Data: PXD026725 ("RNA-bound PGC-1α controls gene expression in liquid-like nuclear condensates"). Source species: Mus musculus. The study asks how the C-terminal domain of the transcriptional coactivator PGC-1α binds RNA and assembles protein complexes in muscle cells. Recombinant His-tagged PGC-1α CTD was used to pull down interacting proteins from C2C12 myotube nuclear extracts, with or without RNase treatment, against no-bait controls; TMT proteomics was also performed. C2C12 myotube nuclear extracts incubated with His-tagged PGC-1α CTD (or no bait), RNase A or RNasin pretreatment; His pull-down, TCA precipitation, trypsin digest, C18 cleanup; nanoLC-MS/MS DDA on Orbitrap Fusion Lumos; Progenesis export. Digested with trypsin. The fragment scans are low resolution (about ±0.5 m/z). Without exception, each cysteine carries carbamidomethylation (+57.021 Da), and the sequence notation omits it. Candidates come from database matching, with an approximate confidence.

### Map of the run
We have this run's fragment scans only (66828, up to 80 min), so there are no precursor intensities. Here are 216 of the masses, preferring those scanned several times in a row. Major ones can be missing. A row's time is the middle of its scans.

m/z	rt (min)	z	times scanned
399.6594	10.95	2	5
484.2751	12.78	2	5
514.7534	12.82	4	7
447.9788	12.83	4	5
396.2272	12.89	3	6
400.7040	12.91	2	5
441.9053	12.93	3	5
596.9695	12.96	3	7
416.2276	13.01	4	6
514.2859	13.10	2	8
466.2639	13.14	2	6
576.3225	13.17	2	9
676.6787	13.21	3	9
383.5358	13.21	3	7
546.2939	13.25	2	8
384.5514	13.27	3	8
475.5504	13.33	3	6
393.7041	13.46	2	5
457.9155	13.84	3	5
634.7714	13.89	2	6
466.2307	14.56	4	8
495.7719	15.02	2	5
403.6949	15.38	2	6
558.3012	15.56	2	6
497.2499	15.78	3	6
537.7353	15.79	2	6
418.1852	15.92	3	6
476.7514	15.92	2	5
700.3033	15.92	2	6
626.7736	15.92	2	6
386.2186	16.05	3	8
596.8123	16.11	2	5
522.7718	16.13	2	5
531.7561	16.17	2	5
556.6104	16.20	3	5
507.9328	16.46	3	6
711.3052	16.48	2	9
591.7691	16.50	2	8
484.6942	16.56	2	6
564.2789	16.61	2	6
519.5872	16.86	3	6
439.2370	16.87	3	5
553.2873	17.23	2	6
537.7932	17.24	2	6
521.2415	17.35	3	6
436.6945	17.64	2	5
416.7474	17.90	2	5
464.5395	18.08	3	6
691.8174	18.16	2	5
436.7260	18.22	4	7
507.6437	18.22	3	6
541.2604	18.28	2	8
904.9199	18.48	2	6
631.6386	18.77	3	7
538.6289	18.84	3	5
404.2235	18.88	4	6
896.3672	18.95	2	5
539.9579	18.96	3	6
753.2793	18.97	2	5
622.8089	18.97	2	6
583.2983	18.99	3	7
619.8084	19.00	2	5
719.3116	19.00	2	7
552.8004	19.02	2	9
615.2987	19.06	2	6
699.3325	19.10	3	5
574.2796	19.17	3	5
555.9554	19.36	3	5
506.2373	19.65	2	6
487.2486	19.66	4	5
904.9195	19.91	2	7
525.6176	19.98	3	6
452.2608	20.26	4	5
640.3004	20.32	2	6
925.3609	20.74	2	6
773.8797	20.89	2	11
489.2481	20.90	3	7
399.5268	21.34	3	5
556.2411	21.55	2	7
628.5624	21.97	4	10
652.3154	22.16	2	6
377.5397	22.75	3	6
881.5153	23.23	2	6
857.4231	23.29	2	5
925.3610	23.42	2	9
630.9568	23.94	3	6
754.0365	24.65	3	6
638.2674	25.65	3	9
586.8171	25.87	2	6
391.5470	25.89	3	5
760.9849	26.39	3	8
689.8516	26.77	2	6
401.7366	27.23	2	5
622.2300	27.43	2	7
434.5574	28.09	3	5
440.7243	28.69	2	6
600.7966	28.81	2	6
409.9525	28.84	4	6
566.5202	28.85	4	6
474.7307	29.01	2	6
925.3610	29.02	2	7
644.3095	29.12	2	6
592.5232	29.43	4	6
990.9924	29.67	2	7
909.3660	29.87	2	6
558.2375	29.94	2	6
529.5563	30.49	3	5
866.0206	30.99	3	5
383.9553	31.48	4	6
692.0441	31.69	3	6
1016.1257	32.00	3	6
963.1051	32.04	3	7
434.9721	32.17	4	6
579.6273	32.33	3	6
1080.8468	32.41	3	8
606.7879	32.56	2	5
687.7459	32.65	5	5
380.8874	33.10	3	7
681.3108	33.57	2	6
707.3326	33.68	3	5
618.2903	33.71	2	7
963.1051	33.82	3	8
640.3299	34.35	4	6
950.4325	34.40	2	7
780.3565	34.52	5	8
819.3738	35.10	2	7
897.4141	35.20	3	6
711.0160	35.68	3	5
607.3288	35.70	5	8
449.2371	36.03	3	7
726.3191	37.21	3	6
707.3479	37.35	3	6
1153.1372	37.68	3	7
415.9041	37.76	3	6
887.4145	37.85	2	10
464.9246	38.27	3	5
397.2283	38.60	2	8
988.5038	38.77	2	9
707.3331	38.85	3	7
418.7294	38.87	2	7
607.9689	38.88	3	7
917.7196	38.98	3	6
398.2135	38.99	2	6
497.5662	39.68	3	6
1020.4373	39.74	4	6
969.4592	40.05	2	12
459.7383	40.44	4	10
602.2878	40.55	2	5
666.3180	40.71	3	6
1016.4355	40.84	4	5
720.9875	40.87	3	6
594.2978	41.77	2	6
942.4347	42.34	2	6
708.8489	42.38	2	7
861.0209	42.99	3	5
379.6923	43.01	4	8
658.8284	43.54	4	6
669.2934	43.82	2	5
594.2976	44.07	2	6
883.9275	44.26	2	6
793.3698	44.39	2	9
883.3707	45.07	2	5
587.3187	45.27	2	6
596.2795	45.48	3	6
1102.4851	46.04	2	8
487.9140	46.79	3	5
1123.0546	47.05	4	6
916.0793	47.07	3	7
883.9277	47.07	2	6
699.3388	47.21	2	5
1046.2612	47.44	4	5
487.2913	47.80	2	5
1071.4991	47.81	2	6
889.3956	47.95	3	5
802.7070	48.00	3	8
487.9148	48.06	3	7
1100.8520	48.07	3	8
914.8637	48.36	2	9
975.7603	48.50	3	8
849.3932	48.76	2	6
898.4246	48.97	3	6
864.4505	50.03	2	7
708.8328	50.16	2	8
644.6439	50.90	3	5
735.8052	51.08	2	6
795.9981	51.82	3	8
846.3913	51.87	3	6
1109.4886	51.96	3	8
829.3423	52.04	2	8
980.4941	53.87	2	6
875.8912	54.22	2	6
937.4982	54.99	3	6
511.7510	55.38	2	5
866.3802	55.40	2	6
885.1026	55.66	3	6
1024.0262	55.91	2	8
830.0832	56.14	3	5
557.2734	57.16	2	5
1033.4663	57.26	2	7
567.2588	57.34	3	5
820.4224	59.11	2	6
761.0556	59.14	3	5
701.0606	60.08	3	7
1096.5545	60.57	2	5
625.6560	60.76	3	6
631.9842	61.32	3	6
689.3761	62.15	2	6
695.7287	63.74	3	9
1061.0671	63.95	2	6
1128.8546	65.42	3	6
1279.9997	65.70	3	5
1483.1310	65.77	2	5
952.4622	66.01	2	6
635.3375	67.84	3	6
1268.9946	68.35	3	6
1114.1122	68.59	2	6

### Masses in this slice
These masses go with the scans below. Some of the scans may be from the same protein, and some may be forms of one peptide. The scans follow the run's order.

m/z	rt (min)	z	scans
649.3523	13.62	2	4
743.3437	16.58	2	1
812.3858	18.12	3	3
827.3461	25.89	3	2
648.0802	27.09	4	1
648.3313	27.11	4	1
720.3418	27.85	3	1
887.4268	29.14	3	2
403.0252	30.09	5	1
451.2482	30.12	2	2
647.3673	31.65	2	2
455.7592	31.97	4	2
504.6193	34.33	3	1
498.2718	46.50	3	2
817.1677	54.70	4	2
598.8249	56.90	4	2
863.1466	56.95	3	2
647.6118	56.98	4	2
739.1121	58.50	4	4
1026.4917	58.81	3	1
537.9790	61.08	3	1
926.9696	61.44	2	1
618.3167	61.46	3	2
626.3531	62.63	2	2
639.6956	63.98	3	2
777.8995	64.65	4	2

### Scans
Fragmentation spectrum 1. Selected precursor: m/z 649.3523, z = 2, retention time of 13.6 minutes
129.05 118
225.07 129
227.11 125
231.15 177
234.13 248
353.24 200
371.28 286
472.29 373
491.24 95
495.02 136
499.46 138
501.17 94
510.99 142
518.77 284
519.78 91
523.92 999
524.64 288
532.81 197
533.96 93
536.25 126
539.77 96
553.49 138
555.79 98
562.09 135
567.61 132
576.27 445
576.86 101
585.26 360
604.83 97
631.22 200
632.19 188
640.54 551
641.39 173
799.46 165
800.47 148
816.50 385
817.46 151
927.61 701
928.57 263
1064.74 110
Proposed peptide: SRIDQAQKHSK
Confidence: 0.99
Could also be: none found
Interpreted peaks:
- 227.11: b2-NH3
- 234.13: y2
- 353.24: y3-H2O
- 371.28: y3
- 472.29: b4
- 499.46: y4
- 532.81: b9 2+
- 576.27: b10 2+
- 640.54: prec-H2O 2+
- 799.46: b7
- 927.61: b8
- 928.57: b8 iso1
- 1064.74: b9

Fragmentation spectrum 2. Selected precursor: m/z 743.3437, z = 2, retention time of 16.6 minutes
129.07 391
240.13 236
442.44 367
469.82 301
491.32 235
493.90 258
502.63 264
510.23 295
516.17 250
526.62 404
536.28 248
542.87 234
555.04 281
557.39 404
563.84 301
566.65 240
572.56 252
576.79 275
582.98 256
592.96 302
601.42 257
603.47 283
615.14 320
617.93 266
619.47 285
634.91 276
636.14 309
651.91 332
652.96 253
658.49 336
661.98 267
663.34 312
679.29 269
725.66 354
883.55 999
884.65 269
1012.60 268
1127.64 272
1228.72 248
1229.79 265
Proposed peptide: EQTDEPEEKQPR
Confidence: 0.90
Could also be: none found
Interpreted peaks:
- 240.13: b2-H2O
- 442.44: y7 2+
- 603.47: b5
- 615.14: y10 2+
- 679.29: y11 2+
- 883.55: y7
- 884.65: y7 iso1
- 1012.60: y8
- 1127.64: y9
- 1228.72: y10

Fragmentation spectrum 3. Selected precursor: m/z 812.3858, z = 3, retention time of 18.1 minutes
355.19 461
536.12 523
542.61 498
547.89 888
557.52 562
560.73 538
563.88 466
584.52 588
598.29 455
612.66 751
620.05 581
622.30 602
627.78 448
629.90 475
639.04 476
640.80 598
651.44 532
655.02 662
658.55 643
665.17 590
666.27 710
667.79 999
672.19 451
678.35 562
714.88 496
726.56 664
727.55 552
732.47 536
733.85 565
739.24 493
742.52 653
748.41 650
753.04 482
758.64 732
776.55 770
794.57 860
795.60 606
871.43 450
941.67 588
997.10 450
Proposed peptide: NQEAGHEAAGEEAAEASGPPEKKK
Confidence: 0.90
Could also be: none found
Interpreted peaks:
- 547.89: b11 2+
- 557.52: y17 3+
- 726.56: y6
- 941.67: y9
- 997.10: y20 2+

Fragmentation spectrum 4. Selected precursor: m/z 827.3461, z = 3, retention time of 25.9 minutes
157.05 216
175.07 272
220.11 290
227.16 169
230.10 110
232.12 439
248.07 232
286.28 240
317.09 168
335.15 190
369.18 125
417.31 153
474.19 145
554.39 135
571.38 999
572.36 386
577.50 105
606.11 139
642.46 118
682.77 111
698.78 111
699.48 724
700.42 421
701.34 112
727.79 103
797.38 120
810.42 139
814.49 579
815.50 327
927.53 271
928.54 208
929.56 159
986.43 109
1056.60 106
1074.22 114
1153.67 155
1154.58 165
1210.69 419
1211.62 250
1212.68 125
Proposed peptide: CSSSSGGGSSGDEDGPELDGAPGGGKR
Confidence: 0.99
Could also be: none found
Interpreted peaks:
- 175.07: y1
- 220.11: a2
- 230.10: b2-H2O
- 248.07: b2
- 286.28: y2-NH3 or y6 2+
- 317.09: b3-H2O
- 335.15: b3
- 417.31: y4
- 474.19: y5
- 554.39: y6-NH3
- 571.38: y6
- 572.36: y6 iso1
- 577.50: y12 2+
- 606.11: y13 2+
- 642.46: y7
- 699.48: y8
- 700.42: y8 iso1
- 727.79: y15 2+
- 797.38: y9-NH3
- 814.49: y9
- 815.50: y9 iso1
- 927.53: y10
- 986.43: y22 2+
- 1056.60: y11
- 1153.67: y12
- 1210.69: y13
- 1211.62: y13 iso1

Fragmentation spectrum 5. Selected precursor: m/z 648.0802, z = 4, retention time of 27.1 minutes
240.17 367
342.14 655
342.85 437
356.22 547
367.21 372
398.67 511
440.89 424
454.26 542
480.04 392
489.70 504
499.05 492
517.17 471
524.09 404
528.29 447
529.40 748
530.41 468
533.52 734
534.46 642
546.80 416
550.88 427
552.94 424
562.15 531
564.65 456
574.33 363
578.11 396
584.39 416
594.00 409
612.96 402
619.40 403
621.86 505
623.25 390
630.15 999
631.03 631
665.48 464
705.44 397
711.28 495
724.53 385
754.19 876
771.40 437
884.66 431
Proposed peptide: SSRENHLTASPGPDQKLNQPGVEK
Confidence: 0.90
Could also be: none found
Interpreted peaks:
- 356.22: b6 2+
- 529.40: y5
- 574.33: b5
- 619.40: b12 2+
- 705.44: y13 2+
- 711.28: b6
- 754.19: y14 2+
- 771.40: y7
- 884.66: y8

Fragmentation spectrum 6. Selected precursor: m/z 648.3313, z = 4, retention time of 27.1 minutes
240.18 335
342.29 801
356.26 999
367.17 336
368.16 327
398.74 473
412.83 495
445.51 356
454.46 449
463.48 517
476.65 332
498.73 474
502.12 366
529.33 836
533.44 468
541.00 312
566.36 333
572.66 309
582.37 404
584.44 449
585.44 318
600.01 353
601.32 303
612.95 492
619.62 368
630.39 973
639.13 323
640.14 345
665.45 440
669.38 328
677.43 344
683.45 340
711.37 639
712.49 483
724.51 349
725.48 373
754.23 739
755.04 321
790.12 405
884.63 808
Proposed peptide: SSRENHLTASPGPDQKLNQPGVEK as its M+1 isotope
Confidence: 0.85
Could also be: none of these, 0.15
Interpreted peaks:
- 356.26: b6 2+
- 412.83: b7 2+
- 463.48: b8 2+
- 529.33: y5
- 619.62: b12 2+
- 711.37: b6
- 725.48: b14 2+
- 754.23: y14 2+
- 884.63: y8

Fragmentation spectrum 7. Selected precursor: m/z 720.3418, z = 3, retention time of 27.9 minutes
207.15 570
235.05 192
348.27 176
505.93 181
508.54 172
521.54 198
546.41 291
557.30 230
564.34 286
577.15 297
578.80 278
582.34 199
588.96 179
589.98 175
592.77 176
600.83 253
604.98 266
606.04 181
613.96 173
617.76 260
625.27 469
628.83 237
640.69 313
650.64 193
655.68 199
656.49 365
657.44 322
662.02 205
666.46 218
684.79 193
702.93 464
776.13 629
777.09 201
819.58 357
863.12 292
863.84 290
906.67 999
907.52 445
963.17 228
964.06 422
Proposed peptide: SFISSSPSSPSRAQDHESPR
Confidence: 0.90
Could also be: none found
Interpreted peaks:
- 207.15: a2
- 235.05: b2
- 348.27: b3
- 604.98: y17 3+
- 625.27: y5
- 640.69: y11 2+
- 776.13: y14 2+
- 819.58: y15 2+
- 863.12: y16 2+
- 906.67: y17 2+
- 963.17: y18 2+

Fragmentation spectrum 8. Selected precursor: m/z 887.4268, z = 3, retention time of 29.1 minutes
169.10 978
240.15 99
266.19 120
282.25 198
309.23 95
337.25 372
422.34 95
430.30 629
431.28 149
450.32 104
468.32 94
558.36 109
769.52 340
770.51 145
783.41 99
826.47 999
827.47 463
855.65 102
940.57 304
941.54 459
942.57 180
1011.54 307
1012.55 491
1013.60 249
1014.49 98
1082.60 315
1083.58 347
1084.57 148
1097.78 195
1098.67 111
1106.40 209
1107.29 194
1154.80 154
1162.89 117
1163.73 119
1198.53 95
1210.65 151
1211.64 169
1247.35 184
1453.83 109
Proposed peptide: (-17.03)-QKPEENKVSSPNSPDPESPKEEPK
Confidence: 0.50
Could also be: none of these, 0.50
Interpreted peaks:
- 169.10: b3 2+
- 240.15: b2
- 309.23: a3
- 337.25: b3
- 1082.60: a10
- 1097.78: y20 2+
- 1162.89: y21 2+
- 1453.83: y13

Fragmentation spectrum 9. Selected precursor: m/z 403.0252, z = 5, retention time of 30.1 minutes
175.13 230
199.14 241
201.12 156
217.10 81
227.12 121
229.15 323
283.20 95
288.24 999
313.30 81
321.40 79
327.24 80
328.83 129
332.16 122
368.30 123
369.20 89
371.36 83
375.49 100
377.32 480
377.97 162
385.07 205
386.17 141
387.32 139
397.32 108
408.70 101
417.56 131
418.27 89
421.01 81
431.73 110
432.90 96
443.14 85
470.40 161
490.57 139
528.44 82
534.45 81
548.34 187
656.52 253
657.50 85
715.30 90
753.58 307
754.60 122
Proposed peptide: no reliable match

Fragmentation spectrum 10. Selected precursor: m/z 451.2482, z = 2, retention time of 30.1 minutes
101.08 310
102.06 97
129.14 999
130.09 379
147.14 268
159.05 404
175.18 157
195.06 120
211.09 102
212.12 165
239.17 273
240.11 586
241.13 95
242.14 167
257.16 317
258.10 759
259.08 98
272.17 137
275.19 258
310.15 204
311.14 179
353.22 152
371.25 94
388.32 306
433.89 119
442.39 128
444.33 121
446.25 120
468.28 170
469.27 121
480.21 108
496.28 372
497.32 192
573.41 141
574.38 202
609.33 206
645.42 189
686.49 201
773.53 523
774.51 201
Proposed peptide: QQAWIQK
Confidence: 0.99
Could also be: none found
Interpreted peaks:
- 101.08: a1
- 129.14: y1-H2O
- 147.14: y1
- 159.05: Imm-W
- 239.17: b2-H2O
- 240.11: b2-NH3
- 257.16: b2
- 275.19: y2
- 310.15: b3-H2O
- 371.25: y3-NH3
- 388.32: y3
- 442.39: prec-H2O 2+
- 496.28: b4-H2O
- 574.38: y4
- 609.33: b5-H2O
- 645.42: y5
- 773.53: y6
- 774.51: y6 iso1

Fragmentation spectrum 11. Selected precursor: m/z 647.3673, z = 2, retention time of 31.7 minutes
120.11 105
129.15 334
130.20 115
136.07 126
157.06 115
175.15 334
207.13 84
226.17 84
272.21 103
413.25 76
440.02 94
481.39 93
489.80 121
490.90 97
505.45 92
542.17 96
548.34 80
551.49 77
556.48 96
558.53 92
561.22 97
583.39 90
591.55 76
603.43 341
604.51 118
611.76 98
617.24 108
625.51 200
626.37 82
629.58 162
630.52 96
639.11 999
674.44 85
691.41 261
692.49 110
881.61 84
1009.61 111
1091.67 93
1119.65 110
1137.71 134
Proposed peptide: RQKYDITTLR
Confidence: 0.99
Could also be: none found
Interpreted peaks:
- 129.15: a1
- 136.07: Imm-Y
- 157.06: y1-H2O
- 175.15: y1
- 413.25: b3
- 505.45: y8 2+
- 548.34: a4
- 551.49: b9-H2O 2+
- 603.43: y5
- 604.51: y5 iso1
- 674.44: b5-NH3
- 691.41: b5
- 692.49: b5 iso1
- 881.61: y7
- 1009.61: y8
- 1091.67: a9
- 1119.65: b9
- 1137.71: y9

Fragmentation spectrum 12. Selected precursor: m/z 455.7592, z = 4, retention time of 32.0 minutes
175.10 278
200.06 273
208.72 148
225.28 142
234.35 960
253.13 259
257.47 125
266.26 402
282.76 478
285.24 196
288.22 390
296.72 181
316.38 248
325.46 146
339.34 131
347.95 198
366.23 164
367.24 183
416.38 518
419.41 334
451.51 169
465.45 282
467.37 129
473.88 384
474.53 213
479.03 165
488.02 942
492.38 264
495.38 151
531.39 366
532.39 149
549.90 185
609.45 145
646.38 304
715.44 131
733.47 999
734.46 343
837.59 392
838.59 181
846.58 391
Proposed peptide: RKPLNIDHLSDDKLR
Confidence: 0.99
Could also be: none found
Interpreted peaks:
- 175.10: y1
- 208.72: y3 2+
- 266.26: y4 2+
- 285.24: b2
- 288.22: y2
- 367.24: y6 2+ or y9 3+
- 416.38: y3
- 419.41: b7 2+
- 451.51: prec-H2O 4+
- 467.37: a4
- 479.03: b8-H2O 2+
- 488.02: b8 2+
- 492.38: y8 2+
- 495.38: b4
- 531.39: y4
- 532.39: y4 iso1
- 549.90: y9 2+
- 609.45: b5
- 646.38: y5
- 715.44: y6-H2O
- 733.47: y6
- 734.46: y6 iso1
- 837.59: b7
- 838.59: b7 iso1
- 846.58: y7

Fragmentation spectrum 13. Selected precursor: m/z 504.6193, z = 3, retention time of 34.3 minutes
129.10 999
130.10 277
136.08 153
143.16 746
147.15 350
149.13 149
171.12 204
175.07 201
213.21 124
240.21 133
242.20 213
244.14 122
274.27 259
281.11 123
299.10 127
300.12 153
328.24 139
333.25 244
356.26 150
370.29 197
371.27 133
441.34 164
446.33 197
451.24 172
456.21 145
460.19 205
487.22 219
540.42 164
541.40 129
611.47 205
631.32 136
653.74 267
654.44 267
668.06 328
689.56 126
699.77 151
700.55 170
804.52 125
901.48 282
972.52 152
Proposed peptide: AVLKQAPDNEISVK
Confidence: 0.99
Could also be: none found
Interpreted peaks:
- 129.10: y1-H2O
- 143.16: a2
- 147.15: y1
- 171.12: b2
- 333.25: y3
- 446.33: y4
- 451.24: y8 2+
- 487.22: y9 2+
- 540.42: b5
- 611.47: b6
- 689.56: y6
- 804.52: y7
- 901.48: y8
- 972.52: y9

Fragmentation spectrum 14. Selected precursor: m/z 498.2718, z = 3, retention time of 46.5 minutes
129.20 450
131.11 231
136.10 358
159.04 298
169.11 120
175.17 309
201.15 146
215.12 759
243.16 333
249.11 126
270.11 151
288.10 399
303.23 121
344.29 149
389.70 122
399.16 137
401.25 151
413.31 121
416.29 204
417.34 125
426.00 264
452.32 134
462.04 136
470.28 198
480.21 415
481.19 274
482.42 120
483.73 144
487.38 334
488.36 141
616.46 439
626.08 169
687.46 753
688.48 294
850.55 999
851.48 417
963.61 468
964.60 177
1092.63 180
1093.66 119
Proposed peptide: LESAELYAEAIKR
Confidence: 0.99
Could also be: none found
Interpreted peaks:
- 136.10: Imm-Y
- 175.17: y1
- 201.15: b4 2+
- 215.12: a2
- 243.16: b2
- 303.23: y2
- 344.29: y6 2+
- 401.25: b4
- 416.29: y3
- 426.00: y7 2+
- 470.28: y4-NH3
- 487.38: y4
- 488.36: y4 iso1
- 616.46: y5
- 626.08: y11 2+
- 687.46: y6
- 688.48: y6 iso1
- 850.55: y7
- 851.48: y7 iso1
- 963.61: y8
- 964.60: y8 iso1
- 1092.63: y9
- 1093.66: y9 iso1

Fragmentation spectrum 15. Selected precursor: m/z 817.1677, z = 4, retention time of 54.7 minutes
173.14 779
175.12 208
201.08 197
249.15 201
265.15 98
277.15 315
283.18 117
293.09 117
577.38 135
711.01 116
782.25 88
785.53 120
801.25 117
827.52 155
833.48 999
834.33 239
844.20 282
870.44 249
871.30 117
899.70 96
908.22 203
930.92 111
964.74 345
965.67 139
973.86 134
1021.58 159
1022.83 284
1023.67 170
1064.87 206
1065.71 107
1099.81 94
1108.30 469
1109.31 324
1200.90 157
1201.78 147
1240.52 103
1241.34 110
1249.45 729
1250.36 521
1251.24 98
Proposed peptide: SIFEYEPGKSSILQHERPVSIYQSSIDR
Confidence: 0.99
Could also be: none found
Interpreted peaks:
- 173.14: a2
- 175.12: y1
- 201.08: b2
- 577.38: y5
- 711.01: y12 2+
- 833.48: y22 3+
- 844.20: y14 2+
- 908.22: y15 2+
- 964.74: y16 2+
- 973.86: y25 3+
- 1022.83: y26 3+
- 1064.87: y18 2+
- 1099.81: b19 2+
- 1108.30: y19 2+
- 1200.90: y21 2+
- 1249.45: y22 2+

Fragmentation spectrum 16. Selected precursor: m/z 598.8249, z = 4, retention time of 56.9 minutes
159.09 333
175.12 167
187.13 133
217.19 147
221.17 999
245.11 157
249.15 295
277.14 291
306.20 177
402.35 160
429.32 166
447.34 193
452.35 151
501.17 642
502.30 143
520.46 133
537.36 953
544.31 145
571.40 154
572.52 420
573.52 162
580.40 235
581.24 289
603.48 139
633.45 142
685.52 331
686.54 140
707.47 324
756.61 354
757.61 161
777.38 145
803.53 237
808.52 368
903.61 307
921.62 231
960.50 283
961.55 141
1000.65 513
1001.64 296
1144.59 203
Proposed peptide: TFGAPRPYSSSGPSPFALAVVKR
Confidence: 0.99
Could also be: none found
Interpreted peaks:
- 175.12: y1
- 221.17: a2
- 249.15: b2
- 306.20: b3
- 402.35: y3
- 452.35: y8 2+
- 544.31: y10 2+
- 572.52: y5
- 573.52: y5 iso1
- 685.52: y6
- 686.54: y6 iso1
- 756.61: y7
- 757.61: y7 iso1
- 903.61: y8
- 960.50: b9-NH3 or y18 2+
- 1000.65: y9
- 1001.64: y9 iso1

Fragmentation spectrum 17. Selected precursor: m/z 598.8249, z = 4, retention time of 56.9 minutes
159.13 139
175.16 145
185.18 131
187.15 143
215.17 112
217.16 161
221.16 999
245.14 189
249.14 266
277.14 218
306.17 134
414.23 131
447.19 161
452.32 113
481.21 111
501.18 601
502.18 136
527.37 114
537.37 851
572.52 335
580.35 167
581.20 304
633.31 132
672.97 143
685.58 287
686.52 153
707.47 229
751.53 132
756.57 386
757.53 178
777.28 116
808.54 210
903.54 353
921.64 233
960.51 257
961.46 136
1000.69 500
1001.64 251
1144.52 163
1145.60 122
Same precursor as scan 16 and at about the same time. Recurring here: scan 16's b3, y1, y5, y6, y7, y8, y8 2+ and y9.
Proposed peptide: TFGAPRPYSSSGPSPFALAVVKR
Confidence: 0.99
Could also be: none found
Interpreted peaks:
- 175.16: y1
- 221.16: a2
- 249.14: b2
- 306.17: b3
- 452.32: y8 2+
- 501.18: y9 2+ or y4
- 572.52: y5
- 672.97: y19 3+
- 685.58: y6
- 686.52: y6 iso1
- 756.57: y7
- 757.53: y7 iso1
- 903.54: y8
- 960.51: b9-NH3 or y18 2+
- 1000.69: y9
- 1001.64: y9 iso1

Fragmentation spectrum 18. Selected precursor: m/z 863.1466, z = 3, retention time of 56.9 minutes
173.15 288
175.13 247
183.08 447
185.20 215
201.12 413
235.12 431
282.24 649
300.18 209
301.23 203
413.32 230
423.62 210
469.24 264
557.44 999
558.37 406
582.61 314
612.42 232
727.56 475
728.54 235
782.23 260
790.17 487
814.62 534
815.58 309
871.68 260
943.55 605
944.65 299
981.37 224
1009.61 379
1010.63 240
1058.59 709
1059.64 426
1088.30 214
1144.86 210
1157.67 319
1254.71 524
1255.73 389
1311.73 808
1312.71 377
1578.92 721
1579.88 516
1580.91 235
Proposed peptide: VTVIKAPHYPGIGPVDESGIPTAIR
Confidence: 0.99
Could also be: none found
Interpreted peaks:
- 173.15: a2
- 175.13: y1
- 201.12: b2
- 282.24: b3-H2O
- 300.18: b3
- 413.32: b4
- 423.62: b8 2+
- 557.44: y5
- 558.37: y5 iso1
- 582.61: b11 2+
- 612.42: b6
- 727.56: y7
- 728.54: y7 iso1
- 790.17: y16 2+
- 814.62: y8
- 815.58: y8 iso1
- 871.68: y17 2+
- 943.55: y9
- 944.65: y9 iso1
- 1009.61: b9
- 1010.63: b9 iso1
- 1058.59: y10
- 1059.64: y10 iso1
- 1088.30: y21 2+
- 1144.86: y22 2+
- 1157.67: y11
- 1254.71: y12
- 1255.73: y12 iso1
- 1311.73: y13
- 1312.71: y13 iso1
- 1578.92: y16
- 1579.88: y16 iso1

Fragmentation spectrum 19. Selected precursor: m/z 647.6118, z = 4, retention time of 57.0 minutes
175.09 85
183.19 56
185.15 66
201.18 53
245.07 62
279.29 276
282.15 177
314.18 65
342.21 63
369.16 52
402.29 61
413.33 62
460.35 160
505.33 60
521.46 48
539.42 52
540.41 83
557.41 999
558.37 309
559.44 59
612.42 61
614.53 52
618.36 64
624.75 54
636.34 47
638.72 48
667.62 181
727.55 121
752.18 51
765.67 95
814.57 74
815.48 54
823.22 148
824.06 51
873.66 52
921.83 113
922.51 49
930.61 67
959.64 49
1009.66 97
Same neutral mass as scan 18, in a different charge state and at about the same time. The peaks in common include that scan's b2, b4, b6, b9, y1, y5, y7 and y8.
Proposed peptide: VTVIKAPHYPGIGPVDESGIPTAIR
Confidence: 0.99
Could also be: none found
Interpreted peaks:
- 175.09: y1
- 183.19: b2-H2O
- 201.18: b2
- 279.29: y5 2+
- 282.15: b3-H2O
- 342.21: y3-NH3
- 413.33: b4
- 460.35: y4
- 505.33: b9 2+
- 539.42: y5-H2O
- 540.41: y5-NH3
- 557.41: y5
- 558.37: y5 iso1
- 612.42: b6
- 667.62: b13 2+
- 727.55: y7
- 765.67: b15 2+
- 814.57: y8
- 823.22: b16 2+
- 959.64: b19 2+
- 1009.66: b9

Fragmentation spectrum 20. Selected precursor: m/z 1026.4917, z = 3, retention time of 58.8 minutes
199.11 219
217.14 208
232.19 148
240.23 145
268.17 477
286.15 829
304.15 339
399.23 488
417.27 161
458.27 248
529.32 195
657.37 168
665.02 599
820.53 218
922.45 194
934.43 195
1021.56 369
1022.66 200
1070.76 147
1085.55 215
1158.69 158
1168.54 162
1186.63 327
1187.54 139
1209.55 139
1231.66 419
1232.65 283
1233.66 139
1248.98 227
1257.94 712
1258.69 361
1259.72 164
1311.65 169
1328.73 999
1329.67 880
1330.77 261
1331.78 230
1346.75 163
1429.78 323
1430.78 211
Proposed peptide: DTSLFPFEKEGPHYTPPISNYQAPEGR
Confidence: 0.99
Could also be: none found
Interpreted peaks:
- 199.11: b2-H2O
- 217.14: b2
- 232.19: y2
- 286.15: b3-H2O
- 304.15: b3
- 399.23: b4-H2O
- 417.27: b4
- 458.27: y4
- 529.32: y5
- 657.37: y6
- 665.02: y12 2+
- 820.53: y7
- 934.43: y8
- 1021.56: y9
- 1022.66: y9 iso1
- 1209.55: y21 2+
- 1231.66: y11
- 1232.65: y11 iso1
- 1257.94: y22 2+
- 1311.65: y12-NH3
- 1328.73: y12
- 1329.67: y12 iso1
- 1429.78: y13
- 1430.78: y13 iso1

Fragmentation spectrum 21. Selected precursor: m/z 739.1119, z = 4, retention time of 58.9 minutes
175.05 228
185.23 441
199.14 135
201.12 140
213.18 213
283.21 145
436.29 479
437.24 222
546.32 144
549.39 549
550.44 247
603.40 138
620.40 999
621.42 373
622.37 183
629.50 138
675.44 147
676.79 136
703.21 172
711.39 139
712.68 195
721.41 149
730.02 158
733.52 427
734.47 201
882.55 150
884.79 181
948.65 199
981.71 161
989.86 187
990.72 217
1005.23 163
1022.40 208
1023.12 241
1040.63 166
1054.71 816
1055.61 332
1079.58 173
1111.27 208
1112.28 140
Proposed peptide: VIAQYHAVM(+15.99)NDHHTSEEELLAIFNR
Confidence: 0.99
Could also be: none found
Interpreted peaks:
- 175.05: y1
- 185.23: a2
- 213.18: b2
- 436.29: y3
- 549.39: y4
- 550.44: y4 iso1
- 603.40: y5-NH3
- 620.40: y5
- 621.42: y5 iso1
- 711.39: y12 2+
- 733.52: y6
- 734.47: y6 iso1
- 882.55: b8
- 989.86: b17 2+
- 1054.71: b18 2+
- 1111.27: b19 2+

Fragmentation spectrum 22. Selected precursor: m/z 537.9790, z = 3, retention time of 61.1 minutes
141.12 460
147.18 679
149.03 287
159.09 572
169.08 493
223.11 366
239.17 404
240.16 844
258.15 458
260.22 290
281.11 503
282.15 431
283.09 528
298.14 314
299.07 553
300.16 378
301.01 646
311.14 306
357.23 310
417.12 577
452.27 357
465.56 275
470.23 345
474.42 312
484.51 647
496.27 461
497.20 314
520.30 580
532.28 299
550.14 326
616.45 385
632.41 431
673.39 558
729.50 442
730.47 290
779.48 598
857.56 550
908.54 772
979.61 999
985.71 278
Proposed peptide: QQAWIQKINELIK
Confidence: 0.99
Could also be: none found
Interpreted peaks:
- 147.18: y1
- 159.09: Imm-W
- 260.22: y2
- 532.28: prec-H2O 3+
- 550.14: y9 2+
- 616.45: y5
- 729.50: y6
- 857.56: y7
- 985.71: y8

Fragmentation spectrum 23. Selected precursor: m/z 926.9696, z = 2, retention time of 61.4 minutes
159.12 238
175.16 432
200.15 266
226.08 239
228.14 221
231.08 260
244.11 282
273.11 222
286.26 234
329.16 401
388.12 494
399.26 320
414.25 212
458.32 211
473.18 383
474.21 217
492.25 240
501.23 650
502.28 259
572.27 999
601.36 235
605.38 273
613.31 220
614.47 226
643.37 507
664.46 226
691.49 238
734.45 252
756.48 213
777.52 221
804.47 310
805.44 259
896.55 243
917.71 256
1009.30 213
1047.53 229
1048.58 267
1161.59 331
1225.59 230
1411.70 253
Proposed peptide: AKELWDTLYQLETDK
Confidence: 0.99
Could also be: none found
Interpreted peaks:
- 159.12: Imm-W
- 200.15: b2
- 244.11: y2-H2O
- 329.16: b3
- 414.25: a4
- 492.25: y4
- 605.38: y5
- 613.31: y10 2+
- 896.55: y7
- 1225.59: y10
- 1411.70: y11

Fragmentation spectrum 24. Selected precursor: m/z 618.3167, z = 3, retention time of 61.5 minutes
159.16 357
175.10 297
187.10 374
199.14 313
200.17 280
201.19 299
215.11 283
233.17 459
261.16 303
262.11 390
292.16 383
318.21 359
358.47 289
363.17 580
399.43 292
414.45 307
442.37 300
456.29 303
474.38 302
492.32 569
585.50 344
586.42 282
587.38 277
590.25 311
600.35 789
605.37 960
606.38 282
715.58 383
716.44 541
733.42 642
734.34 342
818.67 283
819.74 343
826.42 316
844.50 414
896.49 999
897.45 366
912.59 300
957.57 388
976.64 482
Same neutral mass as scan 23, at another charge and at about the same time. Shared peaks include that scan's y4, y5 and y7.
Proposed peptide: AKELWDTLYQLETDK
Confidence: 0.99
Could also be: none found
Interpreted peaks:
- 159.16: Imm-W
- 262.11: y2
- 363.17: y3
- 442.37: b4
- 492.32: y4
- 605.37: y5
- 606.38: y5 iso1
- 733.42: y6
- 734.34: y6 iso1
- 818.67: y13-H2O 2+
- 844.50: b7
- 896.49: y7
- 897.45: y7 iso1
- 957.57: b8

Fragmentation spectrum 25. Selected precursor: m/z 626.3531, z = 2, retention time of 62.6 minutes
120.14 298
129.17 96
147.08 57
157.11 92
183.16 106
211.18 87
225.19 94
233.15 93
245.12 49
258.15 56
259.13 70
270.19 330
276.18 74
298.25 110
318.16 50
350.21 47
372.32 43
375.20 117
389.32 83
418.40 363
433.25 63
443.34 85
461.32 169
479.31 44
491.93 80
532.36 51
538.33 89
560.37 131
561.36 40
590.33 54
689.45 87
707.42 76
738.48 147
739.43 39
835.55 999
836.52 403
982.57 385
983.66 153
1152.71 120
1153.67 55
Proposed peptide: VGIFPISYVEK
Confidence: 0.99
Could also be: none found
Interpreted peaks:
- 120.14: Imm-F
- 129.17: a2 or y1-H2O
- 147.08: y1
- 157.11: b2
- 258.15: y2-H2O
- 259.13: y2-NH3
- 270.19: b3
- 276.18: y2
- 375.20: y3
- 389.32: a4
- 418.40: y7 2+
- 491.93: y8 2+
- 538.33: y4
- 738.48: y6
- 739.43: y6 iso1
- 835.55: y7
- 836.52: y7 iso1
- 982.57: y8
- 983.66: y8 iso1
- 1152.71: y10
- 1153.67: y10 iso1

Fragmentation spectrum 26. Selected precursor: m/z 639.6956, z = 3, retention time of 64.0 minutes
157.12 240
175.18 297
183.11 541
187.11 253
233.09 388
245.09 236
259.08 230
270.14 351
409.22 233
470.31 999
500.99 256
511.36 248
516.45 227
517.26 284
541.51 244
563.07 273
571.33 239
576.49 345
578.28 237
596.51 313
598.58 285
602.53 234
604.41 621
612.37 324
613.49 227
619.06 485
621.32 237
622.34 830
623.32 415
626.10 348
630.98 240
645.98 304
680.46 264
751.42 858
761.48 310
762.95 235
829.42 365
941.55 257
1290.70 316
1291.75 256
Compared with scan 25, this peptide measures about 665.37 Da heavier. The peaks in common include that scan's b2 and b3. Shifted by that mass: that scan's y2 to 941.55 (y8 here).
Proposed peptide: VGIFPISYVEKLTPPEK
Confidence: 0.99
Could also be: none found
Interpreted peaks:
- 157.12: b2
- 187.11: y3 2+
- 259.08: y2-NH3
- 270.14: b3
- 470.31: y4
- 500.99: y13 3+
- 571.33: y5
- 602.53: y10 2+
- 645.98: y11 2+
- 941.55: y8
- 1290.70: y11
- 1291.75: y11 iso1

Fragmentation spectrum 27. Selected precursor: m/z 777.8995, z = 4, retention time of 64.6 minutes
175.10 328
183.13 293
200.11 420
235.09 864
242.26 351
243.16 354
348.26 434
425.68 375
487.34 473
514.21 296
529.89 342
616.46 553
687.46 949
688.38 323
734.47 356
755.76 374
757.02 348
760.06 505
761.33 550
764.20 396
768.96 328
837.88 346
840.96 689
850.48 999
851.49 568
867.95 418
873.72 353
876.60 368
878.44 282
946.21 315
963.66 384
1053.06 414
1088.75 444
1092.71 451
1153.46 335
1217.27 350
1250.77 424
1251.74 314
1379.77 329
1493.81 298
Compared with scan 14, this peptide measures about 1615.78 Da heavier. Recurring here: scan 14's y1, y4, y5, y6, y7, y8 and y9.
Proposed peptide: SM(+15.99)LEAQQEALEELKLESAELYAEAIKR
Confidence: 0.99
Could also be: none found
Interpreted peaks:
- 175.10: y1
- 235.09: b2
- 348.26: b3
- 487.34: y4
- 616.46: y5
- 687.46: y6
- 688.38: y6 iso1
- 850.48: y7
- 851.49: y7 iso1
- 867.95: y15 2+
- 878.44: y23 3+
- 963.66: y8
- 1053.06: y18 2+
- 1088.75: y19 2+
- 1092.71: y9
- 1153.46: y20 2+
- 1217.27: y21 2+
- 1250.77: y11
- 1251.74: y11 iso1
- 1379.77: y12

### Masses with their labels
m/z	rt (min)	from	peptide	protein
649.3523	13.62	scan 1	SRIDQAQKHSK	Tnnt3
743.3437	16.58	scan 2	EQTDEPEEKQPR	Zc3h8
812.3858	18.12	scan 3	NQEAGHEAAGEEAAEASGPPEKKK	Lyar
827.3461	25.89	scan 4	CSSSSGGGSSGDEDGPELDGAPGGGKR	Rcc2
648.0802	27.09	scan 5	SSRENHLTASPGPDQKLNQPGVEK	Cobll1
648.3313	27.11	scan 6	SSRENHLTASPGPDQKLNQPGVEK as its M+1 isotope	Cobll1
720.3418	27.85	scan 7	SFISSSPSSPSRAQDHESPR	a variant or close relative of Sorbs2
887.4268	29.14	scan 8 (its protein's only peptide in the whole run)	(-17.03)-QKPEENKVSSPNSPDPESPKEEPK (only a guess)	Fhdc1, if the peptide is right (rests on one peptide)
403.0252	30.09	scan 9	unknown	-
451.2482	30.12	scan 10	QQAWIQK	Lyar
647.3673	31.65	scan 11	RQKYDITTLR	Tnnt3
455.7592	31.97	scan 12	RKPLNIDHLSDDKLR	Tnnt3
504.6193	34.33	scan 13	AVLKQAPDNEISVK	Lyar
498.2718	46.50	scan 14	LESAELYAEAIKR	Mrpl40
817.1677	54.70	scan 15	SIFEYEPGKSSILQHERPVSIYQSSIDR	Sorbs2
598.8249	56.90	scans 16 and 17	TFGAPRPYSSSGPSPFALAVVKR	Cobll1
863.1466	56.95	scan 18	VTVIKAPHYPGIGPVDESGIPTAIR	Sorbs2
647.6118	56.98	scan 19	VTVIKAPHYPGIGPVDESGIPTAIR	Sorbs2
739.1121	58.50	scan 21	VIAQYHAVM(+15.99)NDHHTSEEELLAIFNR	Lyar
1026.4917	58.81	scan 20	DTSLFPFEKEGPHYTPPISNYQAPEGR	Mrpl40
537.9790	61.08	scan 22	QQAWIQKINELIK	Lyar
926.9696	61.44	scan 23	AKELWDTLYQLETDK	Tnnt3
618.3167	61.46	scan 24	AKELWDTLYQLETDK	Tnnt3
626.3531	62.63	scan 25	VGIFPISYVEK	Sorbs2
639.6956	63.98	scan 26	VGIFPISYVEKLTPPEK	Sorbs2
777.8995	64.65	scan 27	SM(+15.99)LEAQQEALEELKLESAELYAEAIKR	Mrpl40

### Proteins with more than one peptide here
- Scans 1, 11, 12, 23 and 24: 4 peptides of Troponin T, fast skeletal muscle (Tnnt3, Q9QZ47). These scans cover residues 197-211, 214-228 and 237-257 of its 272 residues.
- Scans 3, 10, 13, 21 and 22: 5 peptides of Cell growth-regulating nucleolar protein (Lyar, Q08288). These scans cover residues 74-86, 223-246, 326-339 and 345-369 of its 388 residues.
- Scans 5, 6, 16 and 17: 2 peptides of Cordon-bleu protein-like 1 (Cobll1, Q3UMF0). These scans cover residues 657-680 and 1118-1140 of its 1273 residues.
- Scans 7, 15, 18, 19, 25 and 26: 5 peptides of Sorbin and SH3 domain-containing protein 2 (Sorbs2, Q3UTJ2) or of its close relatives.
- Scans 14, 20 and 27: 3 peptides of Large ribosomal subunit protein mL40 (Mrpl40, Q9Z2Q5). These scans cover residues 138-191 of its 206 residues.